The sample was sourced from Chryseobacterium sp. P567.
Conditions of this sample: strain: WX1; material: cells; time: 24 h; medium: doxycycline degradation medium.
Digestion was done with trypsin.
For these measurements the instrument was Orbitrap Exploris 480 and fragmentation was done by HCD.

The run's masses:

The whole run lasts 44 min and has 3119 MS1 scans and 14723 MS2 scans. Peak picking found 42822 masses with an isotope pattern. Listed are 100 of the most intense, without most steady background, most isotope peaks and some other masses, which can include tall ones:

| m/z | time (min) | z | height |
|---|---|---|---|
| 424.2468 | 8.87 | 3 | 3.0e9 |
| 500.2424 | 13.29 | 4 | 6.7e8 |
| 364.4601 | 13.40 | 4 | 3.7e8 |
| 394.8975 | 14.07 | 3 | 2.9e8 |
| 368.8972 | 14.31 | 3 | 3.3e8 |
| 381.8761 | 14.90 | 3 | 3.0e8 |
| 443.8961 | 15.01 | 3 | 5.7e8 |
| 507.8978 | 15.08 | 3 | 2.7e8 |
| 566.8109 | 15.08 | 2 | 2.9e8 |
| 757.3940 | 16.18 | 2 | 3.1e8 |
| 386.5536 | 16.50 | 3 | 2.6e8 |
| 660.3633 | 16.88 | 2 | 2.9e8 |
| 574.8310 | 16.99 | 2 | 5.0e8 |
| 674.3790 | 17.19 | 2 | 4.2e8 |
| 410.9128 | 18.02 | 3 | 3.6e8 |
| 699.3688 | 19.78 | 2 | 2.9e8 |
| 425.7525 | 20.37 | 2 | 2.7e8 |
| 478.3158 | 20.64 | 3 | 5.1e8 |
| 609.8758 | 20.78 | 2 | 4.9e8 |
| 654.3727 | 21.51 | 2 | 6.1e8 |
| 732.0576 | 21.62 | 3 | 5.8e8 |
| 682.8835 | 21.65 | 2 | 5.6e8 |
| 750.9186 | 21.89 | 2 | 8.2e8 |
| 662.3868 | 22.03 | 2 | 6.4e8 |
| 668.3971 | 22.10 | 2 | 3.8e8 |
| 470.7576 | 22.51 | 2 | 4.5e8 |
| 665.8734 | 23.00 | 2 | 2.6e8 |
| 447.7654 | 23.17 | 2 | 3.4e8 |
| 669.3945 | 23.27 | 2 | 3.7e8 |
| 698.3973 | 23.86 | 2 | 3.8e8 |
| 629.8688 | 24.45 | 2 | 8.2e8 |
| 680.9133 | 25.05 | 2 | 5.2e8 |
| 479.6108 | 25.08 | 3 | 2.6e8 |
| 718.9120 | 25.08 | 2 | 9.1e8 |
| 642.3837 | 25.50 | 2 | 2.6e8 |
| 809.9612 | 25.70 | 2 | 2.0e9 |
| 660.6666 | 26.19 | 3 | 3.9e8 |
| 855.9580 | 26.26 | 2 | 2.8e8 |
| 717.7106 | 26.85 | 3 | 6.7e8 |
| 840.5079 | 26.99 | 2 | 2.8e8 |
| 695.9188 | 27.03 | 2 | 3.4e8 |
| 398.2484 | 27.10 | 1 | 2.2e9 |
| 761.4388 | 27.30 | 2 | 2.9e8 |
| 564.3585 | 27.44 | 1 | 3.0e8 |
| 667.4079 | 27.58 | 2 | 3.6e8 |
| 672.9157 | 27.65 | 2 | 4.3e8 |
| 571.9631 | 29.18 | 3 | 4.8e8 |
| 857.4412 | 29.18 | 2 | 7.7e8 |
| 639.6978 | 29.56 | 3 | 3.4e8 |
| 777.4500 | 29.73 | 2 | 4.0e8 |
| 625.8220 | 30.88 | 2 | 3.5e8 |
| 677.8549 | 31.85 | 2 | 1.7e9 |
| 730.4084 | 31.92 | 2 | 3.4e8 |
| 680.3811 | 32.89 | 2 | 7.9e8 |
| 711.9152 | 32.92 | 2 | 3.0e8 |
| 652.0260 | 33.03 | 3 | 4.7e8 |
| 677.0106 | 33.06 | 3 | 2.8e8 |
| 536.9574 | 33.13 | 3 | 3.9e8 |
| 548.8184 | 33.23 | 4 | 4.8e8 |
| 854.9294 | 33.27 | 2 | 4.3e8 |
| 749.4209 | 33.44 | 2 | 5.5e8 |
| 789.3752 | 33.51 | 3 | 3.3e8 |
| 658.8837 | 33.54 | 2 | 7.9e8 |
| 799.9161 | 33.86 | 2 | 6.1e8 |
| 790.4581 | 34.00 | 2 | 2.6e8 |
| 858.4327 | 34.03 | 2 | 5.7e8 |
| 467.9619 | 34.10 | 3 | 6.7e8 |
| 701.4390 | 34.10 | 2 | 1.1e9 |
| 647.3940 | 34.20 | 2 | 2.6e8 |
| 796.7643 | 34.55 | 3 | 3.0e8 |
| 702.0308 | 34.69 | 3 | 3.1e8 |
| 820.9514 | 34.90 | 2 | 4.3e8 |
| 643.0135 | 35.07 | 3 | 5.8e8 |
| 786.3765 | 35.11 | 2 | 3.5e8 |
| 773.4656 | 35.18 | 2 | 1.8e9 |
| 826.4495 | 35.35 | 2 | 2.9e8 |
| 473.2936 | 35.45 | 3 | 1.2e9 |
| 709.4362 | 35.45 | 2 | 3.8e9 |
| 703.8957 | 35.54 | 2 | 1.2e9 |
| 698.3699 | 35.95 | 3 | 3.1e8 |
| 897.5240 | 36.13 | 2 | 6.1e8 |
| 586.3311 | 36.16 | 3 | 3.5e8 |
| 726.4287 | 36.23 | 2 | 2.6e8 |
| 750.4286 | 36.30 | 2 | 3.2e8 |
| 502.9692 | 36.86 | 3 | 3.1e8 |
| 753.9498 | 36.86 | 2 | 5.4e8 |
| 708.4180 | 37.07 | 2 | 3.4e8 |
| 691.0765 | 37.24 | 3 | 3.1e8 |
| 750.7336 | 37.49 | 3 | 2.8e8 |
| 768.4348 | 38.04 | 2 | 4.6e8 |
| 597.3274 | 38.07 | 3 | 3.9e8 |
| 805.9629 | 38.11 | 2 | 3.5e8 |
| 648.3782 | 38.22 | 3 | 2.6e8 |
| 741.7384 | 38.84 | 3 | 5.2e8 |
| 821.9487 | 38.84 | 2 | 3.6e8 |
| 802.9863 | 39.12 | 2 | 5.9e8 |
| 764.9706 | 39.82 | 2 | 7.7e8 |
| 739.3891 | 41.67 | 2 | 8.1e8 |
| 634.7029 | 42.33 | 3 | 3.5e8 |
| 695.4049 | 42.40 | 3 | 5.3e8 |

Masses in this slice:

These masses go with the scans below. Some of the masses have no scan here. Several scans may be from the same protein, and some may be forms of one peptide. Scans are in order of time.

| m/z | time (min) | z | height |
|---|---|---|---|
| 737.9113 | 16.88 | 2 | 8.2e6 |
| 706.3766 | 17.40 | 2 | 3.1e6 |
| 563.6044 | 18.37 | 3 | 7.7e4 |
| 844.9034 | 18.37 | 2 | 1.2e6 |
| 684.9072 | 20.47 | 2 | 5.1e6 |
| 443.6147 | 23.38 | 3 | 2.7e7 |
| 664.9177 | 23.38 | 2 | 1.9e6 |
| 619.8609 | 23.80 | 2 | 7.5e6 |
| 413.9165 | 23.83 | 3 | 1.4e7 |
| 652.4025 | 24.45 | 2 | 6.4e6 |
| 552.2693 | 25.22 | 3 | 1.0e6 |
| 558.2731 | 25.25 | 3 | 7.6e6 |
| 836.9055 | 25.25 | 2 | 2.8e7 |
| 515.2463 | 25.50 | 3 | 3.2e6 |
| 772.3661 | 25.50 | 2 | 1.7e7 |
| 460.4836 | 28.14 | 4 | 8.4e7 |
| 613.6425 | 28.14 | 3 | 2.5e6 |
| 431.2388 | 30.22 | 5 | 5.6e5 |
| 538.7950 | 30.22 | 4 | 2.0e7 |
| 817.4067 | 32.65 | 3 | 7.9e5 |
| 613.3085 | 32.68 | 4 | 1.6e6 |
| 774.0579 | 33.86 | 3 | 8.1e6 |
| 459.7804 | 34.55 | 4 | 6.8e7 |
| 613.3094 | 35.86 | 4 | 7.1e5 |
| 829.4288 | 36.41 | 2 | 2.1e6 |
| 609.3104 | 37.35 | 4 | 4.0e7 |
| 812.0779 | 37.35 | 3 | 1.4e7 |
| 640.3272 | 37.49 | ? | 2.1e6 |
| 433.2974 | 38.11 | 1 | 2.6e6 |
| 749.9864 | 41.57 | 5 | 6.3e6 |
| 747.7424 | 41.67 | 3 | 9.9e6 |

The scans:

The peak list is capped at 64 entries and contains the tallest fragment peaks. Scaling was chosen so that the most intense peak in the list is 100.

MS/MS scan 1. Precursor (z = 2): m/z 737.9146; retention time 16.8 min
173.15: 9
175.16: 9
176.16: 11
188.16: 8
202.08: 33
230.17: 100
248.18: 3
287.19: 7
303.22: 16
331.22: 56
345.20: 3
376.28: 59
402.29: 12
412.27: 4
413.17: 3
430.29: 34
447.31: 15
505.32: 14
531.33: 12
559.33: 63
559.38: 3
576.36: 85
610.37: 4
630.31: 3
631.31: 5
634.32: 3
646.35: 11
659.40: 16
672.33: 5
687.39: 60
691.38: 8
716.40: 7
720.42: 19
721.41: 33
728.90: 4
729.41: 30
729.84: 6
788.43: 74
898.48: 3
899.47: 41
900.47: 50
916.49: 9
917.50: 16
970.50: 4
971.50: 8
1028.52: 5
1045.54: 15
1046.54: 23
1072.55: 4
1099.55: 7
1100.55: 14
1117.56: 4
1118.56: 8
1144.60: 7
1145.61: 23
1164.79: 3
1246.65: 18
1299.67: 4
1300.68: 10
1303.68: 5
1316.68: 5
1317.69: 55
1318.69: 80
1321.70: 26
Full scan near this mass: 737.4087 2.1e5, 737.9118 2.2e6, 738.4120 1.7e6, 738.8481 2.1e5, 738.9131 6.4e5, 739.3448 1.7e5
Best match: (+229.16)-TVEQPDAEK(+229.16) (99%)
Protein: Glutamine--tRNA ligase (EU348_03950, A0A411DJ36, Chryseobacterium indologenes)
Fragment annotation: {"cleaved tag": 230.17, "a1": 303.22, "b1": 331.22, "y1": 376.28, "a2": 402.29, "b2-H2O": 412.27, "internal PDAE": 413.17, "b2": 430.29, "y2": 505.32, "a3": 531.33, "b3": 559.33, "y3": 576.36, "a4": 659.40, "b4": 687.39, "y4": 691.38, "prec-H2O²⁺": 728.90, "y5": 788.43, "y6-H2O": 898.48, "b6": 899.47, "y6": 916.49, "y7": 1045.54, "b8": 1099.55, "y8": 1144.60}

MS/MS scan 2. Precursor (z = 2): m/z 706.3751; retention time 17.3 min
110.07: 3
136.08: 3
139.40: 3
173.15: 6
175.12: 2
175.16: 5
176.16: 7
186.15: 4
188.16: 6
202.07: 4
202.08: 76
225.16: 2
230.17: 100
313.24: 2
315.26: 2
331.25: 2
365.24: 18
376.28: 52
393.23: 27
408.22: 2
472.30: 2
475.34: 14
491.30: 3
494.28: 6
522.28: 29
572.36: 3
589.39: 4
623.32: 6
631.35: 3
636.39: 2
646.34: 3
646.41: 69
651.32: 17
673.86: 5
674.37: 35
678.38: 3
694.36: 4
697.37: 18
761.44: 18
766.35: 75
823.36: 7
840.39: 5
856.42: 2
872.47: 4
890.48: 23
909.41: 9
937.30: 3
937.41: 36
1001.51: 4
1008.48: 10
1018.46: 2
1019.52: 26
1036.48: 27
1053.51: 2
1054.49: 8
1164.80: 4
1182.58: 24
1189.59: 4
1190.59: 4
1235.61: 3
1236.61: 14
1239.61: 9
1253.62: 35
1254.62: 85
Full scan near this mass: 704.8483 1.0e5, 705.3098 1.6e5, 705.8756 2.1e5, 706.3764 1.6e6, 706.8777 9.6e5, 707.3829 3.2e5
Best match: (+229.16)-YEEDGNVK(+229.16) (99%)
Protein: Magnesium transporter CorA (EG352_08860, A0A4U8VJP2, Chryseobacterium indologenes)
Fragment annotation: {"Y immonium": 136.08, "cleaved tag": 230.17, "a1": 365.24, "y1": 376.28, "b1": 393.23, "y2": 475.34, "a2": 494.28, "b2": 522.28, "y3-NH3": 572.36, "y3": 589.39, "a3": 623.32, "y4": 646.41, "b3": 651.32, "prec-H2O²⁺": 697.37, "y5": 761.44, "b4": 766.35, "b5": 823.36, "y6-H2O": 872.47, "y6": 890.48, "a6": 909.41, "b6": 937.41, "y7-H2O": 1001.51, "a7": 1008.48, "b7-H2O": 1018.46, "y7": 1019.52, "b7": 1036.48}

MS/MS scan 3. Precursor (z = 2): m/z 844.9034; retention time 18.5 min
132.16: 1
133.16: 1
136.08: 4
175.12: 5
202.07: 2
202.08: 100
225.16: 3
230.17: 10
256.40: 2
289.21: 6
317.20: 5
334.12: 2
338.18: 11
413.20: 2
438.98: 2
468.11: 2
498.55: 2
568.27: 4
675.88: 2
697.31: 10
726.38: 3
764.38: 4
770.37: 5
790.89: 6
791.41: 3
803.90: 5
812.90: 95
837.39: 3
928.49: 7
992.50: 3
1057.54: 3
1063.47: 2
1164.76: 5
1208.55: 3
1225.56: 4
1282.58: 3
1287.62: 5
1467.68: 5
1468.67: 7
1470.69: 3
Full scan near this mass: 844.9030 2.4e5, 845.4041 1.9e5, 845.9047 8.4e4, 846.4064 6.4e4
Best match: (+229.16)-SM(+15.99)QATLDETEYR (99%)
Protein: UvrABC system protein B (uvrB, A0A411DPH1, Chryseobacterium indologenes)
Fragment annotation: {"Y immonium": 136.08, "y1": 175.12, "cleaved tag": 230.17, "a1": 289.21, "b1": 317.20, "y2": 338.18, "y4": 568.27, "y5": 697.31, "b5": 764.38, "prec-CH4SO²⁺": 812.90, "b7-CH4SO": 928.49, "b8-CH4SO": 1057.54, "y10-NH3": 1208.55, "y10": 1225.56, "b10-CH4SO": 1287.62}

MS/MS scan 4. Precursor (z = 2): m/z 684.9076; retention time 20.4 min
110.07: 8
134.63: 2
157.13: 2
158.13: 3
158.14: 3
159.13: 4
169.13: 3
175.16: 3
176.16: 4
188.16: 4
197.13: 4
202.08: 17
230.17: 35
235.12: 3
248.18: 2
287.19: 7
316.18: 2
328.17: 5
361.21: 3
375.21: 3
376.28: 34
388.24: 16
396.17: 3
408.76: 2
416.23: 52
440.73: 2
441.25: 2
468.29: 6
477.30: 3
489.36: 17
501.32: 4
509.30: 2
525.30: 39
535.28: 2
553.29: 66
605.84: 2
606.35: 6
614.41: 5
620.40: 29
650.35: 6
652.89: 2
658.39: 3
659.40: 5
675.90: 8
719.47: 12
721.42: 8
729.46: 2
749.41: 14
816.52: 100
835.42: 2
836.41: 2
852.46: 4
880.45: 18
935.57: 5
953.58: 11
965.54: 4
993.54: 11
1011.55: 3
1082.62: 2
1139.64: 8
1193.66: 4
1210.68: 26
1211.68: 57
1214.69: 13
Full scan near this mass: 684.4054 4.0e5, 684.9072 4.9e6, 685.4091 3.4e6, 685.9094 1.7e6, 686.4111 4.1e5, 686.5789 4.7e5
Best match: (+229.16)-GEHPVMIK(+229.16) (99%)
Protein: Alpha/beta hydrolase (EU348_20090, A0A411DSJ0, Chryseobacterium indologenes)
Fragment annotation: {"H immonium": 110.07, "internal PV-CO": 169.13, "internal PV": 197.13, "cleaved tag": 230.17, "internal HP": 235.12, "b1": 287.19, "internal PVM": 328.17, "b5²⁺": 375.21, "y1": 376.28, "a2": 388.24, "y5²⁺": 408.76, "b2": 416.23, "b6²⁺": 440.73, "internal PVMI": 441.25, "y6²⁺": 477.30, "y2": 489.36, "a3": 525.30, "b3-H2O": 535.28, "b3": 553.29, "y3": 620.40, "b4": 650.35, "prec-H2O²⁺": 675.90, "y4": 719.47, "a5": 721.42, "b5": 749.41, "y5": 816.52, "a6": 852.46, "b6": 880.45, "y6": 953.58, "a7": 965.54, "b7": 993.54, "y7": 1082.62}

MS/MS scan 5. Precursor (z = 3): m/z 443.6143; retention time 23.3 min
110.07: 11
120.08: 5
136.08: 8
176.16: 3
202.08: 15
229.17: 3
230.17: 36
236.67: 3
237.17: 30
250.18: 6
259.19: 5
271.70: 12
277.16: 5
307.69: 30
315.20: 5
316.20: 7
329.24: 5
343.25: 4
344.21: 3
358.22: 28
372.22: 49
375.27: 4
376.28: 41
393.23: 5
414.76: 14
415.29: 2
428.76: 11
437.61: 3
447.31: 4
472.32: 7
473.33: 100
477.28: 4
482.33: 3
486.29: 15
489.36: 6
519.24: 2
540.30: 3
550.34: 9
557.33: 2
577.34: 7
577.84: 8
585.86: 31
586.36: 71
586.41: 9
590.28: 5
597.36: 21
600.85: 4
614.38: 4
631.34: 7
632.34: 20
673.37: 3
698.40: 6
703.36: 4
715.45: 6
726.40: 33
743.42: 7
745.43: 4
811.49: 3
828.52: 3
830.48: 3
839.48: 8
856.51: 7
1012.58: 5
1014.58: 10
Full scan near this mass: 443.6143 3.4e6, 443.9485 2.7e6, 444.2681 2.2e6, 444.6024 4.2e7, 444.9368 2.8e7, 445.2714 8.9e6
Best match: (+229.16)-LRDELPK(+229.16) (99%)
Protein: Glycosyltransferase (EU348_17380, A0A411DR99, Chryseobacterium indologenes)
Fragment annotation: {"cleaved tag": 230.17, "y2²⁺": 237.17, "b2²⁺": 250.18, "b3²⁺": 307.69, "b1": 343.25, "b4²⁺": 372.22, "y1": 376.28, "b5²⁺": 428.76, "prec-H2O³⁺": 437.61, "y2": 473.33, "b6²⁺": 477.28, "b2-NH3": 482.33, "y3": 586.41, "b3-NH3": 597.36, "b3": 614.38, "y4": 715.45, "b4-NH3": 726.40, "b4": 743.42, "a5": 828.52, "y5": 830.48, "b5-NH3": 839.48, "b5": 856.51}

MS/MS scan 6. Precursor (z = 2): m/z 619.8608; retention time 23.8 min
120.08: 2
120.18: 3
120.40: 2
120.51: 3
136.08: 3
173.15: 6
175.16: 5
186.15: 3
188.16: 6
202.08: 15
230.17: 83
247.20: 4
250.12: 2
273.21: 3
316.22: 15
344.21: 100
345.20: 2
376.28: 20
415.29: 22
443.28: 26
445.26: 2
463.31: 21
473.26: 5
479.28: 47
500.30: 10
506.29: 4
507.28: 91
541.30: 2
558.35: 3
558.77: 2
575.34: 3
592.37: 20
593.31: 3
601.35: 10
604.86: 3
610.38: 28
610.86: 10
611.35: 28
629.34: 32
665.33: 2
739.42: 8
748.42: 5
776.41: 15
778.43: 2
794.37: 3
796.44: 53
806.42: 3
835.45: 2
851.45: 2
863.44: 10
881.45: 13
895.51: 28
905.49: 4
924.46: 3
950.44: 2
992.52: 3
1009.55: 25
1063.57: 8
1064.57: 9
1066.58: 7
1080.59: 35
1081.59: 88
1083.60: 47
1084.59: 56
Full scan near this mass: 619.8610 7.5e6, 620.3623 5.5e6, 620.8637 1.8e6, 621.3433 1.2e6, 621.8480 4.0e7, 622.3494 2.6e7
Best match: (+229.16)-NVGEFSK(+229.16) (99%)
Protein: Putative auto-transporter adhesin head GIN domain-containing protein (AOB46_19585, A0A0N0IUG5, Chryseobacterium indologenes)
Fragment annotation: {"F immonium": 120.08, "cleaved tag": 230.17, "a1": 316.22, "b1": 344.21, "y1": 376.28, "a2": 415.29, "b2": 443.28, "y2": 463.31, "b3": 500.30, "y3-H2O": 592.37, "a4": 601.35, "y3": 610.38, "prec-H2O²⁺": 610.86, "prec-NH3²⁺": 611.35, "b4": 629.34, "y4": 739.42, "a5": 748.42, "b5": 776.41, "y5-H2O": 778.43, "y5": 796.44, "a6": 835.45, "b6": 863.44, "y6": 895.51}

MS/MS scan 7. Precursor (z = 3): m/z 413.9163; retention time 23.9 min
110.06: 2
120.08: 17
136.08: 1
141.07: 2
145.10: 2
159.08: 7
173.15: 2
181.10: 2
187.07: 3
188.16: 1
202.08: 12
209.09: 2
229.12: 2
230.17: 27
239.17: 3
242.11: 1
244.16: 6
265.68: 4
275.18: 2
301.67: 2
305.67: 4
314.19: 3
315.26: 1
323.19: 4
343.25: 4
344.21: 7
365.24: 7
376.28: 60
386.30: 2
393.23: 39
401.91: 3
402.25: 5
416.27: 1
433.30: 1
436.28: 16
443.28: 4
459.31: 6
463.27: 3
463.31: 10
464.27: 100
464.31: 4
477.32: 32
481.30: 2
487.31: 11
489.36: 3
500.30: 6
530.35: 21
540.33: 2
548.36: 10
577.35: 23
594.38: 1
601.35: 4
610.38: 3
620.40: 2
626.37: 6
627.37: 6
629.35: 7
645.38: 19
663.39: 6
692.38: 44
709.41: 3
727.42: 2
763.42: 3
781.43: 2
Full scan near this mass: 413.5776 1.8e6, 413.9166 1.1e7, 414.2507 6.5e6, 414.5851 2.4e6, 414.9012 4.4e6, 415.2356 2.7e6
Best match: (+229.16)-YAIDATK(+229.16) (95%)
Protein: a variant or close relative of dTDP-glucose 4,6-dehydratase (AOB46_07635, A0A0N1KS42, Chryseobacterium indologenes)
Fragment annotation: {"Y immonium": 136.08, "internal DA-CO": 159.08, "internal DA": 187.07, "internal ID": 229.12, "cleaved tag": 230.17, "y2²⁺": 239.17, "y3-H2O²⁺": 265.68, "y4-H2O²⁺": 323.19, "a1": 365.24, "y1": 376.28, "b1": 393.23, "a2": 436.28, "y2-H2O": 459.31, "b2": 464.27, "y2": 477.32, "y3-H2O": 530.35, "y3": 548.36, "b3": 577.35, "y4-H2O": 645.38, "y4": 663.39, "b4": 692.38, "b5": 763.42}

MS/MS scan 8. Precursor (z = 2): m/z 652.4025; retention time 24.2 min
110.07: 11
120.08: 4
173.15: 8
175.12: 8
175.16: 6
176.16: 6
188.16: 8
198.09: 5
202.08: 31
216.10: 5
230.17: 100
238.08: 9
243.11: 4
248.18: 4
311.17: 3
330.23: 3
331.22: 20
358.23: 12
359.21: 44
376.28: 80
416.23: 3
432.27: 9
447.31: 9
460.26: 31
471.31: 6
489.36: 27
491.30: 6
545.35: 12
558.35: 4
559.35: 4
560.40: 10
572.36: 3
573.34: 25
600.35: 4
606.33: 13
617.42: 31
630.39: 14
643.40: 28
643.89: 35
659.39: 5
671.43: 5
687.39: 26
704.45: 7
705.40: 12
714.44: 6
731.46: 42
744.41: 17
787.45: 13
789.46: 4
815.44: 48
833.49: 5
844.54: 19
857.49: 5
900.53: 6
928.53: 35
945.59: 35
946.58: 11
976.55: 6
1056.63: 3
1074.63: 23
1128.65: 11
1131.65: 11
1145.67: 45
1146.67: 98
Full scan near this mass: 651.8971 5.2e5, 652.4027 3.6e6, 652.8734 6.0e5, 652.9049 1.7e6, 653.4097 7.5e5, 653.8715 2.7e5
Best match: (+229.16)-ETLNGAIK(+229.16) (98%)
Protein: UvrABC system protein B (uvrB, A0A411DPH1, Chryseobacterium indologenes)
Fragment annotation: {"cleaved tag": 230.17, "internal NGA": 243.11, "a1": 331.22, "b1": 359.21, "y1": 376.28, "a2": 432.27, "b2": 460.26, "y2": 489.36, "a3": 545.35, "y3": 560.40, "b3": 573.34, "y4": 617.42, "prec-H2O²⁺": 643.40, "prec-NH3²⁺": 643.89, "a4": 659.39, "b4": 687.39, "y5-NH3": 714.44, "y5": 731.46, "b5": 744.41, "a6": 787.45, "b6": 815.44, "y6": 844.54, "a7": 900.53, "b7": 928.53, "y7": 945.59}

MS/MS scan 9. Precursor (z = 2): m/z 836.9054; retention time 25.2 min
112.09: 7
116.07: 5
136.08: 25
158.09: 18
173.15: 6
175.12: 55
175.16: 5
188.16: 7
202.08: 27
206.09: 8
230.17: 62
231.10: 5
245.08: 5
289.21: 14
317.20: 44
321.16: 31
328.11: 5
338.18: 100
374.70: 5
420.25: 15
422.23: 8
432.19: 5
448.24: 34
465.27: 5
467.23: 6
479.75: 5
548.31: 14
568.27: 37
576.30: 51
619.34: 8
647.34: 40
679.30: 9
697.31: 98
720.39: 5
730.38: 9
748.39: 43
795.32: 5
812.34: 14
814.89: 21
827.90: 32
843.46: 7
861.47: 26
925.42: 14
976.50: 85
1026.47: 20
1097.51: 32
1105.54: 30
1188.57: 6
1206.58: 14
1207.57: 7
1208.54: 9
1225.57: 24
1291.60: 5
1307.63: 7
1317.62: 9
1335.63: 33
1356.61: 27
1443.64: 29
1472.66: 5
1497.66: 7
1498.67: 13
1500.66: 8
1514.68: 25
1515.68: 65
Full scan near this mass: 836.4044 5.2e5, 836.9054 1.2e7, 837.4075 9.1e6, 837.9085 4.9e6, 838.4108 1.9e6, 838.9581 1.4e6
Compared with scan 3, the neutral mass is about 16.00 Da lighter. The peaks in common include that scan's b1, y1, y2, y4, y5 and y10. Shifted by that mass: scan 3's b5 to 748.39.
Best match: (+229.16)-SMQATLDETEYR (99%)
Protein: UvrABC system protein B (uvrB, A0A411DPH1, Chryseobacterium indologenes)
Fragment annotation: {"R-NH3 immonium": 112.09, "Y immonium": 136.08, "y1-NH3": 158.09, "y1": 175.12, "cleaved tag": 230.17, "internal ET": 231.10, "internal DE": 245.08, "a1": 289.21, "b1": 317.20, "y2-NH3": 321.16, "y2": 338.18, "a2": 420.25, "internal MQAT": 432.19, "b2": 448.24, "y3": 467.23, "a3": 548.31, "y4": 568.27, "b3": 576.30, "a4": 619.34, "b4": 647.34, "y5-H2O": 679.30, "y5": 697.31, "a5": 720.39, "b5-H2O": 730.38, "b5": 748.39, "y6-NH3": 795.32, "y6": 812.34, "prec-H2O²⁺": 827.90, "b6-H2O": 843.46, "b6": 861.47, "y7": 925.42, "b7": 976.50, "y8": 1026.47, "y9": 1097.51, "b8": 1105.54, "b9-H2O": 1188.57, "b9": 1206.58, "y10-NH3": 1208.54, "y10": 1225.57, "a10": 1307.63, "b10-H2O": 1317.62, "b10": 1335.63, "y11": 1356.61}

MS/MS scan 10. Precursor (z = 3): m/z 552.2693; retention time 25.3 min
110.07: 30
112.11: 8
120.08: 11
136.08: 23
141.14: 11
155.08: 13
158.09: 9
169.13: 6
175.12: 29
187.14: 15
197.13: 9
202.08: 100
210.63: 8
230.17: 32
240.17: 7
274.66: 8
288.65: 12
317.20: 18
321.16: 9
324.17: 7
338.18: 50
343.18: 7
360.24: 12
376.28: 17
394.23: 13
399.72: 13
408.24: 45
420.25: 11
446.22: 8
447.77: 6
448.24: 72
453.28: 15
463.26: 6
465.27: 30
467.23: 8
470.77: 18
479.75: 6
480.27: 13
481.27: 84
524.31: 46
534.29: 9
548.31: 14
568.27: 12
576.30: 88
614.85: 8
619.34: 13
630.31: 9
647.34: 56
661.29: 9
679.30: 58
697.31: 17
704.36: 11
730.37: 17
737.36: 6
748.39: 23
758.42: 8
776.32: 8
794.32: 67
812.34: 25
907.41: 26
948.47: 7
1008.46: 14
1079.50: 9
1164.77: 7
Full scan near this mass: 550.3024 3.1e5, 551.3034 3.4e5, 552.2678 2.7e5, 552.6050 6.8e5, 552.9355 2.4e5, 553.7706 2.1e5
Best match: (+229.16)-SMQATLD(-18.01)ETEYR (40%); alternatively (+229.16)-SMQATLDE(-18.01)TEYR (40%); alternatively (+229.16)-SMQATLDET(-18.01)EYR (5%)
Protein: UvrABC system protein B (uvrB, A0A411DPH1, Chryseobacterium indologenes)
Fragment annotation for the first candidate: {"Y immonium": 136.08, "y1-NH3": 158.09, "y1": 175.12, "cleaved tag": 230.17, "b1": 317.20, "y2-NH3": 321.16, "y2": 338.18, "a2": 420.25, "b2": 448.24, "y3": 467.23, "a3": 548.31, "y4": 568.27, "b3": 576.30, "a4": 619.34, "b4-NH3": 630.31, "b4": 647.34, "y11-NH3²⁺": 661.29, "y5-H2O": 679.30, "y5": 697.31, "b5-H2O": 730.37, "b5": 748.39, "y6-H2O": 776.32, "y6": 794.32, "y7": 907.41, "y8": 1008.46, "y9": 1079.50}

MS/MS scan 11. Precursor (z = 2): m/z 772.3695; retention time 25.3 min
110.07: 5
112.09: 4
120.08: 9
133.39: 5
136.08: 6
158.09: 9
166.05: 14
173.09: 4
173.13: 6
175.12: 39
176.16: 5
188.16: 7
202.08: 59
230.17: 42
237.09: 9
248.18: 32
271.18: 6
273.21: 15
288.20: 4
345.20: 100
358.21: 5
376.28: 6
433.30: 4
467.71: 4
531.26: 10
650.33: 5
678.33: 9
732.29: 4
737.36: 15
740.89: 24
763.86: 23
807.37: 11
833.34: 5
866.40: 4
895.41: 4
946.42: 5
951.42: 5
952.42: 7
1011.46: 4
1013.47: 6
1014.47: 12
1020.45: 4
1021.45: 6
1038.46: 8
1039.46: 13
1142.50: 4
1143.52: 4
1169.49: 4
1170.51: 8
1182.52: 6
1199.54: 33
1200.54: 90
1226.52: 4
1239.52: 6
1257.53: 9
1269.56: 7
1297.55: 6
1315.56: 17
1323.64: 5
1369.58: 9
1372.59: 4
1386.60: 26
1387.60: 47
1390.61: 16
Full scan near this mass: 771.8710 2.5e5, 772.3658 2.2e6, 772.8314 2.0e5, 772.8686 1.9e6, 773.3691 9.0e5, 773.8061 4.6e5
Best match: (+229.16)-N(+0.98)GEFESGSMSLR (99%)
Protein: Glutamine--tRNA ligase (EU348_03950, A0A411DJ36, Chryseobacterium indologenes)
Fragment annotation: {"R-NH3 immonium": 112.09, "F immonium": 120.08, "y1-NH3": 158.09, "y1": 175.12, "cleaved tag": 230.17, "y2-NH3": 271.18, "y2": 288.20, "b1": 345.20, "y3-NH3": 358.21, "b3": 531.26, "y6": 650.33, "b4": 678.33, "y7": 737.36, "b5": 807.37, "y8": 866.40, "b7": 951.42, "y9": 1013.47, "b8-H2O": 1020.45, "b8": 1038.46, "b9": 1169.49, "y11": 1199.54}

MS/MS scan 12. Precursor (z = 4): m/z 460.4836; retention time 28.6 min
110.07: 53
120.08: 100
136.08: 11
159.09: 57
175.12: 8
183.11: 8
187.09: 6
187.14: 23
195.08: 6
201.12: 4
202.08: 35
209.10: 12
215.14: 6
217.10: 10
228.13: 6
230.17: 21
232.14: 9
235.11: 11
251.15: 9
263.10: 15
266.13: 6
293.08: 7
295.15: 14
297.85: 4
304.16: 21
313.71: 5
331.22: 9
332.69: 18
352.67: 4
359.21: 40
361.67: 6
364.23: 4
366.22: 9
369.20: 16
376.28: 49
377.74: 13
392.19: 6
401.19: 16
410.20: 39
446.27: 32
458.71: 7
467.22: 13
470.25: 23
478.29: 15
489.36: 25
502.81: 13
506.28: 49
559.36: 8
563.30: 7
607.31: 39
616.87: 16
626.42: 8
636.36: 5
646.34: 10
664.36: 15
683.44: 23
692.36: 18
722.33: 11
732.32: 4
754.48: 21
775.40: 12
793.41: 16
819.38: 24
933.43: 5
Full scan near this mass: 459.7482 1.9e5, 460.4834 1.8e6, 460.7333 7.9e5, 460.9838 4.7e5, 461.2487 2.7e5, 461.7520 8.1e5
Best match: (+229.16)-EFWTLNPDHTHGR (99%)
Protein: dTDP-glucose 4,6-dehydratase (AOB46_07635, A0A0N1KS42, Chryseobacterium indologenes)
Fragment annotation: {"H immonium": 110.07, "F immonium": 120.08, "W immonium": 159.09, "y1": 175.12, "internal TL-CO": 187.14, "internal TL": 215.14, "internal LN": 228.13, "cleaved tag": 230.17, "y2": 232.14, "y5-H2O²⁺": 295.15, "y5²⁺": 304.16, "a1": 331.22, "y6-H2O²⁺": 352.67, "b1": 359.21, "y6²⁺": 361.67, "y3": 369.20, "y7-H2O²⁺": 401.19, "y7²⁺": 410.20, "y8-NH3²⁺": 458.71, "y8²⁺": 467.22, "y4": 470.25, "a2": 478.29, "b2": 506.28, "y5": 607.31, "b3": 692.36, "y6": 722.33, "b4-H2O": 775.40, "b4": 793.41, "y7": 819.38, "y8": 933.43}

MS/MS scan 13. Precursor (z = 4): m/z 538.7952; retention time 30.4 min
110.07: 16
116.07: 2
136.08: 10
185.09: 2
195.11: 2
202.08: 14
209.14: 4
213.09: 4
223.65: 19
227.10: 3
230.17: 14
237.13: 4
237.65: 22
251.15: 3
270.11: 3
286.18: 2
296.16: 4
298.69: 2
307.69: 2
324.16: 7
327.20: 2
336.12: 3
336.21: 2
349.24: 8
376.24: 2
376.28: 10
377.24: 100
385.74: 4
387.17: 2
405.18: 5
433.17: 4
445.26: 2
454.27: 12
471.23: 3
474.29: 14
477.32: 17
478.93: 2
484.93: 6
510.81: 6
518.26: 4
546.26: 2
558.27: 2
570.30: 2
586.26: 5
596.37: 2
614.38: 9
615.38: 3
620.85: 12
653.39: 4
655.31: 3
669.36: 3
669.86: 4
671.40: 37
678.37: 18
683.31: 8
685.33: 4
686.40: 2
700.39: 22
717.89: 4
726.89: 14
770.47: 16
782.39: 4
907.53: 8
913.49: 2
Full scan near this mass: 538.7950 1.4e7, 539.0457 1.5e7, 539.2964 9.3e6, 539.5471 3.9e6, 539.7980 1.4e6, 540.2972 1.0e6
Best match: (+229.16)-FPPEPN(+0.98)GYLHVGHTK(+229.16) (98%)
Protein: Glutamine--tRNA ligase (EU348_03950, A0A411DJ36, Chryseobacterium indologenes)
Fragment annotation: {"H immonium": 110.07, "Y immonium": 136.08, "internal PN(+0.98)-CO": 185.09, "internal PP": 195.11, "internal HV-CO": 209.14, "internal PN(+0.98)": 213.09, "internal PE": 227.10, "cleaved tag": 230.17, "internal HV": 237.13, "internal LH": 251.15, "internal PN(+0.98)G": 270.11, "y3-H2O²⁺": 298.69, "y3²⁺": 307.69, "internal PPE": 324.16, "y4-H2O²⁺": 327.20, "internal N(+0.98)GY": 336.12, "y4²⁺": 336.21, "a1": 349.24, "y1": 376.28, "b1": 377.24, "y5²⁺": 385.74, "internal PN(+0.98)GY": 433.17, "y6-H2O²⁺": 445.26, "y6²⁺": 454.27, "internal GYLH": 471.23, "b2": 474.29, "y2": 477.32, "y11³⁺": 484.93, "y7²⁺": 510.81, "internal PN(+0.98)GYL": 546.26, "y3-H2O": 596.37, "y3": 614.38, "y9²⁺": 620.85, "y4-H2O": 653.39, "y10-H2O²⁺": 669.36, "y10-NH3²⁺": 669.86, "y4": 671.40, "y10²⁺": 678.37, "internal PN(+0.98)GYLH": 683.31, "b4": 700.39, "y11-H2O²⁺": 717.89, "y11²⁺": 726.89, "y5": 770.47, "y6": 907.53}

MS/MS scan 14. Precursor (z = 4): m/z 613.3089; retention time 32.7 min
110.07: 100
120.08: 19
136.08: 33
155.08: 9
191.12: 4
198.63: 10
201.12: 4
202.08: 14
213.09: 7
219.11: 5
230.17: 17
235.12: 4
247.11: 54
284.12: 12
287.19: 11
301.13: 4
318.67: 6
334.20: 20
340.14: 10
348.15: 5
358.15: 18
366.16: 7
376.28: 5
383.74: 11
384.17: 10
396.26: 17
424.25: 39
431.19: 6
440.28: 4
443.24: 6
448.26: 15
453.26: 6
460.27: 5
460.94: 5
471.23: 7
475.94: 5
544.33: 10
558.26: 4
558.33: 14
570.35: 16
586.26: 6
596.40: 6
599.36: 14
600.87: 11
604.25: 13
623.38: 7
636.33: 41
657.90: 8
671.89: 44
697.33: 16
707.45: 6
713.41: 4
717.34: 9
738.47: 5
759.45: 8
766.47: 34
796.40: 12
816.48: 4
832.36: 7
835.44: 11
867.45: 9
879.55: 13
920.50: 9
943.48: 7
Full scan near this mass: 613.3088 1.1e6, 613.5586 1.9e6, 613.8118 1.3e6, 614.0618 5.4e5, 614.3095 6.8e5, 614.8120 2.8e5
Best match: (+229.16)-GHPDLRPILNM(+15.99)EDLGYHPM (99%)
Protein: NADH-quinone oxidoreductase subunit C (nuoC, A0A1Z3W8V6, Chryseobacterium indologenes)
Fragment annotation: {"H immonium": 110.07, "Y immonium": 136.08, "internal PD": 213.09, "cleaved tag": 230.17, "internal HP": 235.12, "y2": 247.11, "b1": 287.19, "internal YH": 301.13, "b4²⁺": 318.67, "internal GYH": 358.15, "y3-H2O": 366.16, "y3": 384.17, "a2": 396.26, "b2": 424.25, "b10³⁺": 448.26, "b6²⁺": 453.26, "internal LGYH": 471.23, "b8²⁺": 558.33, "y5": 604.25, "b4": 636.33, "b10²⁺": 671.89, "y6": 717.34, "y7": 832.36, "b13²⁺": 867.45}

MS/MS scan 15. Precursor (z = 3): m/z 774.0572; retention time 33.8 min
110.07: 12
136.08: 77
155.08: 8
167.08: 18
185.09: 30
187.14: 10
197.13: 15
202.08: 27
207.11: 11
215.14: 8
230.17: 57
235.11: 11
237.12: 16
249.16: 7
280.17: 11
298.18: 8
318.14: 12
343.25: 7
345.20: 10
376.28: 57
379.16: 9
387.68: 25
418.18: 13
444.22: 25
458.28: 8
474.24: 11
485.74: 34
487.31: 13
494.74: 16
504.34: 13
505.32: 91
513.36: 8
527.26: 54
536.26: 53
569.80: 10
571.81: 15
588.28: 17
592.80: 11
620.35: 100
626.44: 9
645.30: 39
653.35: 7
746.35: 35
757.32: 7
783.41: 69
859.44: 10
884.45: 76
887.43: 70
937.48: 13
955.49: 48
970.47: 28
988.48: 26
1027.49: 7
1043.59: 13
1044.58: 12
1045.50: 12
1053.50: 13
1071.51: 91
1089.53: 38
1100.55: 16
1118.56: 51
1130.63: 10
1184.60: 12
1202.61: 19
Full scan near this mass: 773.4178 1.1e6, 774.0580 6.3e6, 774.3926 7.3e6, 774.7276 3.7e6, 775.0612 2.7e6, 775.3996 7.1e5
Best match: (+229.16)-DENGEITTIYATYDEK(+229.16) (99%)
Protein: Glutamine--tRNA ligase (EU348_03950, A0A411DJ36, Chryseobacterium indologenes)
Fragment annotation: {"Y immonium": 136.08, "internal IT-CO": 187.14, "internal IT-H2O": 197.13, "internal YA-CO": 207.11, "internal IT": 215.14, "cleaved tag": 230.17, "internal YA": 235.11, "b1": 345.20, "y1": 376.28, "b2": 474.24, "y2-H2O": 487.31, "y2": 505.32, "b3": 588.28, "y3": 620.35, "b4": 645.30, "b5-NH3": 757.32, "y4": 783.41, "a6": 859.44, "y5": 884.45, "b6": 887.43, "y6-H2O": 937.48, "y6": 955.49, "b7-H2O": 970.47, "b7": 988.48, "b8-H2O": 1071.51, "b8": 1089.53, "y7-H2O": 1100.55, "y7": 1118.56, "b9-H2O": 1184.60, "b9": 1202.61}

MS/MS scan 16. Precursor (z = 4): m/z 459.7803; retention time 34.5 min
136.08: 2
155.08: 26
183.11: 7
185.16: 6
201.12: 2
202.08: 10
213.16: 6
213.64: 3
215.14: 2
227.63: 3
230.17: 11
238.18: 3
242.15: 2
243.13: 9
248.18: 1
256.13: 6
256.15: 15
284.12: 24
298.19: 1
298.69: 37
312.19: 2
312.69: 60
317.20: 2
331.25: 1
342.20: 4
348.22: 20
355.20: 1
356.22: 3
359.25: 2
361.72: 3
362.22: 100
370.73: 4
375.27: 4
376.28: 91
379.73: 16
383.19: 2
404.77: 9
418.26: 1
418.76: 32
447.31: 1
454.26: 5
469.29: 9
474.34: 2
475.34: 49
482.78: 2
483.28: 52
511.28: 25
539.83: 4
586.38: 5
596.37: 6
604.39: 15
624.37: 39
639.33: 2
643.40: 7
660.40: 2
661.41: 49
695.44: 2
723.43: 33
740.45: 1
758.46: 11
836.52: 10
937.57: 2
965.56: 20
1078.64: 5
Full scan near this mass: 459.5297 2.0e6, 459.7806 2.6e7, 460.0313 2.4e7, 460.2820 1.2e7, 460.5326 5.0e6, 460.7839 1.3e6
Best match: (+229.16)-SHGIVLELPGEVK(+229.16) (99%)
Protein: Large ribosomal subunit protein uL6 (rplF, A0A1Z3W7M0, Chryseobacterium indologenes)
Fragment annotation: {"internal PG": 155.08, "internal IV-CO": 185.16, "internal IV": 213.16, "internal LE-CO": 215.14, "b2²⁺": 227.63, "cleaved tag": 230.17, "y2²⁺": 238.18, "internal LE": 243.13, "b3²⁺": 256.15, "internal PGE": 284.12, "b4²⁺": 312.69, "b1": 317.20, "internal VLE": 342.20, "internal LEL": 356.22, "y1-NH3": 359.25, "b5²⁺": 362.22, "y5-H2O²⁺": 370.73, "y1": 376.28, "y5²⁺": 379.73, "internal PGEV": 383.19, "b6²⁺": 418.76, "b2": 454.26, "y2": 475.34, "b7²⁺": 483.28, "b3": 511.28, "b8²⁺": 539.83, "y3-H2O": 586.38, "a4": 596.37, "y3": 604.39, "b4": 624.37, "y4-H2O": 643.40, "y4": 661.41, "a5": 695.44, "b5": 723.43, "y5-H2O": 740.45, "y5": 758.46, "b6": 836.52, "a7": 937.57, "b7": 965.56, "b8": 1078.64}

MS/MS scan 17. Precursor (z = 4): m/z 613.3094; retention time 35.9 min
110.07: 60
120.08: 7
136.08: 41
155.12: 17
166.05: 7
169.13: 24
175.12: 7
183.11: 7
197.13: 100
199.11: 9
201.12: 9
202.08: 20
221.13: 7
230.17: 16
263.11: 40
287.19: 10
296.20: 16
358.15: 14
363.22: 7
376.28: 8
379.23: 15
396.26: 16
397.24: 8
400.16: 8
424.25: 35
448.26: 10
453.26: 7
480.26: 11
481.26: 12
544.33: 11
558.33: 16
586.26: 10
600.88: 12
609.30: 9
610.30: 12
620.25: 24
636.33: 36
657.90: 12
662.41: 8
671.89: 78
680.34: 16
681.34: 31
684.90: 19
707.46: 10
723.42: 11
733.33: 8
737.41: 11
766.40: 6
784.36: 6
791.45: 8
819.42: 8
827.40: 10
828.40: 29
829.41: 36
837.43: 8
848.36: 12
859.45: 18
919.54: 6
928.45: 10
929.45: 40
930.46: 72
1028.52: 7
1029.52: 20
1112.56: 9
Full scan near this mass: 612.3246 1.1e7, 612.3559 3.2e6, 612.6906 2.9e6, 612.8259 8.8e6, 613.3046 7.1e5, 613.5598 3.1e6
Same precursor as scan 14, but 3 min later. A modification may sit on another residue here, which would move the fragments between the two sites. Recurring here: that scan's b1, b2, b4, b6²⁺, b8²⁺, b10²⁺ and b10³⁺.
Best match: (+229.16)-GHPDLRPILNMEDLGYHPM(+15.99) (99%)
Protein: NADH-quinone oxidoreductase subunit C (nuoC, A0A1Z3W8V6, Chryseobacterium indologenes)
Fragment annotation: {"H immonium": 110.07, "Y immonium": 136.08, "y1": 166.05, "y2-CH4SO": 199.11, "cleaved tag": 230.17, "y2": 263.11, "b1": 287.19, "internal GYH": 358.15, "a2": 396.26, "y3": 400.16, "b2": 424.25, "b10³⁺": 448.26, "b6²⁺": 453.26, "b8²⁺": 558.33, "y5": 620.25, "b4": 636.33, "b10²⁺": 671.89, "y6": 733.33, "b11²⁺": 737.41, "y7-CH4SO": 784.36, "y7": 848.36, "b13²⁺": 859.45}

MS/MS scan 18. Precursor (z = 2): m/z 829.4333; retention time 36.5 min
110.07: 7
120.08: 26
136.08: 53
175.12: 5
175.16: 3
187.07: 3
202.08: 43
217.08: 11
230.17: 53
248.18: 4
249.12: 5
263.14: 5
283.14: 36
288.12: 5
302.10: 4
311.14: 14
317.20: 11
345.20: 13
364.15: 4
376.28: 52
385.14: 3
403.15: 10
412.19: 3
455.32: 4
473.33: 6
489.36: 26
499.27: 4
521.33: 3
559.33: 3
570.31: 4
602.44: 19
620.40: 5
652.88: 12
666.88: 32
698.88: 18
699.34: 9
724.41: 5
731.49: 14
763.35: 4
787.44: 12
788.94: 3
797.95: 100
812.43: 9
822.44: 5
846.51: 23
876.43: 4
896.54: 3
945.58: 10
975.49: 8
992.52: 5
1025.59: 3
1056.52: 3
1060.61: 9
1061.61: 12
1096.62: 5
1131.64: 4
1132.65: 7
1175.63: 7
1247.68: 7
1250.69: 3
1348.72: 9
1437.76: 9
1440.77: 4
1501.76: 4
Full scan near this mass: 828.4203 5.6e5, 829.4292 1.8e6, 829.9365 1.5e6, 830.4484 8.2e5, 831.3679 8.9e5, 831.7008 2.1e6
Best match: YFTDADVDELIK(+229.16) (99%)
Protein: DUF2059 domain-containing protein (EU348_13885, A0A411DPI8, Chryseobacterium indologenes)
Fragment annotation: {"F immonium": 120.08, "Y immonium": 136.08, "cleaved tag": 230.17, "a2": 283.14, "internal TDA": 288.12, "internal DAD": 302.10, "b2": 311.14, "internal FTD": 364.15, "y1": 376.28, "internal TDAD": 403.15, "b3": 412.19, "y2": 489.36, "y3": 602.44, "y4": 731.49, "y5": 846.51, "y6": 945.58, "y7": 1060.61, "y8": 1131.64}

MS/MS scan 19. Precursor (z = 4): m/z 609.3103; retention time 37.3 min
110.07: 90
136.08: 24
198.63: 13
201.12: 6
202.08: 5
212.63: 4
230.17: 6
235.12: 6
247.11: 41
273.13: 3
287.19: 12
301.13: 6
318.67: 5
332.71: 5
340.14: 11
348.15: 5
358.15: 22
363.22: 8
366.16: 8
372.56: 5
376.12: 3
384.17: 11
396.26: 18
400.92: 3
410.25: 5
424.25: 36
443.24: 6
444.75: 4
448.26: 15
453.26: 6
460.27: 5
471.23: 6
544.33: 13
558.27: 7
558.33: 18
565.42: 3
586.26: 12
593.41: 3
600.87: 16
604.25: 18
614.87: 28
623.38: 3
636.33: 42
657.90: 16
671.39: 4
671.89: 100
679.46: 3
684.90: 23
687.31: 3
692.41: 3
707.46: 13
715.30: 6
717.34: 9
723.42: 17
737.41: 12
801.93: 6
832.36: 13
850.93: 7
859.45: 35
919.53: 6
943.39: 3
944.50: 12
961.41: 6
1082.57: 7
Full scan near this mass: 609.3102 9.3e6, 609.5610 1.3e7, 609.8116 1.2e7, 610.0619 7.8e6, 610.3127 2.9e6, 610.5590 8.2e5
Relative to scan 14, the neutral mass is about 15.99 Da lighter. Shared peaks include scan 14's b8²⁺, b10²⁺, b10³⁺, y2, y3, y5, y6 and y7. Moved by the same mass, divided by the ion's charge: that scan's b13²⁺ to 859.45.
Best match: (+229.16)-GHPDLRPILNMEDLGYHPM (99%)
Protein: NADH-quinone oxidoreductase subunit C (nuoC, A0A1Z3W8V6, Chryseobacterium indologenes)
Fragment annotation: {"H immonium": 110.07, "Y immonium": 136.08, "b2²⁺": 212.63, "cleaved tag": 230.17, "internal HP": 235.12, "y2": 247.11, "internal YH-CO": 273.13, "b1": 287.19, "internal YH": 301.13, "b4²⁺": 318.67, "internal GYH": 358.15, "y3-H2O": 366.16, "b8³⁺": 372.56, "internal MED": 376.12, "y3": 384.17, "a2": 396.26, "b9³⁺": 410.25, "b2": 424.25, "b6-NH3²⁺": 444.75, "b10³⁺": 448.26, "b6²⁺": 453.26, "internal LGYH": 471.23, "b8²⁺": 558.33, "y5": 604.25, "b9²⁺": 614.87, "b4": 636.33, "b10²⁺": 671.89, "internal PDLRPI": 692.41, "y6": 717.34, "b11²⁺": 737.41, "b12²⁺": 801.93, "y7": 832.36, "b13-NH3²⁺": 850.93, "b13²⁺": 859.45, "y8-H2O": 943.39, "b15²⁺": 944.50, "y8": 961.41}

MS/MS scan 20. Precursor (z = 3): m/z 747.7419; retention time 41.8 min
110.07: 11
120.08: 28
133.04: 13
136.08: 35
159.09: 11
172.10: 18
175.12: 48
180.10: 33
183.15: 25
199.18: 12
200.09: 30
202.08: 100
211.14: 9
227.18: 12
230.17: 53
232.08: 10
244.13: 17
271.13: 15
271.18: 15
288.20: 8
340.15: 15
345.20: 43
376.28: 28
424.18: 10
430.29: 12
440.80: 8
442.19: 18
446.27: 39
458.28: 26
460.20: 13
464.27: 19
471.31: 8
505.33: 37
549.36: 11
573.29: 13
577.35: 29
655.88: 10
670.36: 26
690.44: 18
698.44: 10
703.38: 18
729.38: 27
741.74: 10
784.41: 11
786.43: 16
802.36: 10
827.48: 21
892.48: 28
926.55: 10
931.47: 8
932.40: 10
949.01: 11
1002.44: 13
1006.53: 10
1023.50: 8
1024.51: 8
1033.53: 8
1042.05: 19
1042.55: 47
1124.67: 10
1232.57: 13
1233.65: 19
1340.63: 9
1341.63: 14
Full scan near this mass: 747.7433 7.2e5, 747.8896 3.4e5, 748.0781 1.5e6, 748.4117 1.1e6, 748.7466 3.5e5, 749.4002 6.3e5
Best match: (+229.16)-DLPDNFWDEFK(+229.16)K(+229.16) (99%)
Protein: DUF2059 domain-containing protein (EU348_13885, A0A411DPI8, Chryseobacterium indologenes)
Fragment annotation: {"F immonium": 120.08, "W immonium": 159.09, "cleaved tag": 230.17, "b1": 345.20, "y1": 376.28, "a2": 430.29, "y3²⁺": 440.80, "b2": 458.28, "y4²⁺": 505.33, "y6²⁺": 655.88, "b4": 670.36, "prec-H2O³⁺": 741.74, "b5": 784.41, "y8²⁺": 786.43, "y10²⁺": 892.48, "b6": 931.47, "y11²⁺": 949.01, "y5": 1124.67, "b8": 1232.57}

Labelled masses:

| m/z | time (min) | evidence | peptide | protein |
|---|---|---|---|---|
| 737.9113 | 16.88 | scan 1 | (+229.16)-TVEQPDAEK(+229.16) | Glutamine--tRNA ligase (A0A411DJ36) |
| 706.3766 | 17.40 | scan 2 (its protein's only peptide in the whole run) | (+229.16)-YEEDGNVK(+229.16) | Magnesium transporter CorA (A0A4U8VJP2) (rests on one peptide) |
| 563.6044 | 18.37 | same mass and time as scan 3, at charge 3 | (+229.16)-SM(+15.99)QATLDETEYR | uvrB |
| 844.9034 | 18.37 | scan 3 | (+229.16)-SM(+15.99)QATLDETEYR | uvrB |
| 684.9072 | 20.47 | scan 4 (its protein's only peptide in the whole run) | (+229.16)-GEHPVMIK(+229.16) | Alpha/beta hydrolase (A0A411DSJ0) (rests on one peptide) |
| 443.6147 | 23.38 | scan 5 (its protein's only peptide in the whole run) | (+229.16)-LRDELPK(+229.16) | Glycosyltransferase (A0A411DR99) (rests on one peptide) |
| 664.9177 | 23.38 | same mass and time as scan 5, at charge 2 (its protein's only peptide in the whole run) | (+229.16)-LRDELPK(+229.16) | Glycosyltransferase (A0A411DR99) (rests on one peptide) |
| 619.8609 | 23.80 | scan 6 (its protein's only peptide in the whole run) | (+229.16)-NVGEFSK(+229.16) | Putative auto-transporter adhesin head GIN domain-containing protein (A0A0N0IUG5) (rests on one peptide) |
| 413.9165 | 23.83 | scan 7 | (+229.16)-YAIDATK(+229.16) | a variant or close relative of dTDP-glucose 4,6-dehydratase (A0A0N1KS42) |
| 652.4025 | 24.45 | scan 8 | (+229.16)-ETLNGAIK(+229.16) | uvrB |
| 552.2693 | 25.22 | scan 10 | (+229.16)-SMQATLD(-18.01)ETEYR (site uncertain) | uvrB |
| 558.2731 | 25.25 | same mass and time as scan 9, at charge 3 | (+229.16)-SMQATLDETEYR | uvrB |
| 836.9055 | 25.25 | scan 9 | (+229.16)-SMQATLDETEYR | uvrB |
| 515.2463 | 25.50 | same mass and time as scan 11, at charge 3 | (+229.16)-N(+0.98)GEFESGSMSLR | Glutamine--tRNA ligase (A0A411DJ36) |
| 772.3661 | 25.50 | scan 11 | (+229.16)-N(+0.98)GEFESGSMSLR | Glutamine--tRNA ligase (A0A411DJ36) |
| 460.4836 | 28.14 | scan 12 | (+229.16)-EFWTLNPDHTHGR | dTDP-glucose 4,6-dehydratase (A0A0N1KS42) |
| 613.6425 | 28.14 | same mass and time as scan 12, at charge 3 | (+229.16)-EFWTLNPDHTHGR | dTDP-glucose 4,6-dehydratase (A0A0N1KS42) |
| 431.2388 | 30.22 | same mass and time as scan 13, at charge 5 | (+229.16)-FPPEPN(+0.98)GYLHVGHTK(+229.16) | Glutamine--tRNA ligase (A0A411DJ36) |
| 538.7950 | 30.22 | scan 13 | (+229.16)-FPPEPN(+0.98)GYLHVGHTK(+229.16) | Glutamine--tRNA ligase (A0A411DJ36) |
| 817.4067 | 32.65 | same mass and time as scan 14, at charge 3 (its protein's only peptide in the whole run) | (+229.16)-GHPDLRPILNM(+15.99)EDLGYHPM | nuoC (rests on one peptide) |
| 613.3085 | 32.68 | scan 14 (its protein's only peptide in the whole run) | (+229.16)-GHPDLRPILNM(+15.99)EDLGYHPM | nuoC (rests on one peptide) |
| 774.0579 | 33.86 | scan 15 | (+229.16)-DENGEITTIYATYDEK(+229.16) | Glutamine--tRNA ligase (A0A411DJ36) |
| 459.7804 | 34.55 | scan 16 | (+229.16)-SHGIVLELPGEVK(+229.16) | rplF |
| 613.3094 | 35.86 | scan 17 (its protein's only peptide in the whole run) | (+229.16)-GHPDLRPILNMEDLGYHPM(+15.99) | nuoC (rests on one peptide) |
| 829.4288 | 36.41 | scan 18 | YFTDADVDELIK(+229.16) | DUF2059 domain-containing protein (A0A411DPI8) |
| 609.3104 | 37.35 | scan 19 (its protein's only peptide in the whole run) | (+229.16)-GHPDLRPILNMEDLGYHPM | nuoC (rests on one peptide) |
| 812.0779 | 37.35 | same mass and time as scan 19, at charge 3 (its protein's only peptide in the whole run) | (+229.16)-GHPDLRPILNMEDLGYHPM | nuoC (rests on one peptide) |
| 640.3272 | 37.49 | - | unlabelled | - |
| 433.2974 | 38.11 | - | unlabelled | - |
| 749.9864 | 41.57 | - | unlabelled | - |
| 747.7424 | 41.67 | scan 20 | (+229.16)-DLPDNFWDEFK(+229.16)K(+229.16) | DUF2059 domain-containing protein (A0A411DPI8) |

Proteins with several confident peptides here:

- Scans 1, 11, 13 and 15: 4 peptides of Glutamine--tRNA ligase (EU348_03950, A0A411DJ36, Chryseobacterium indologenes). These scans cover residues 32-46, 162-173, 428-443 and 482-490 of its 557 residues.
- Scans 3, 8, 9 and 10: 2 peptides of UvrABC system protein B (uvrB, A0A411DPH1, Chryseobacterium indologenes). These scans cover residues 252-259 and 558-569 of its 663 residues.
- Scans 7 and 12: 2 peptides of dTDP-glucose 4,6-dehydratase (AOB46_07635, A0A0N1KS42, Chryseobacterium indologenes) or of its close relatives.
- Scans 18 and 20: 2 peptides of DUF2059 domain-containing protein (EU348_13885, A0A411DPI8, Chryseobacterium indologenes). These scans cover residues 55-66 and 84-95 of its 149 residues.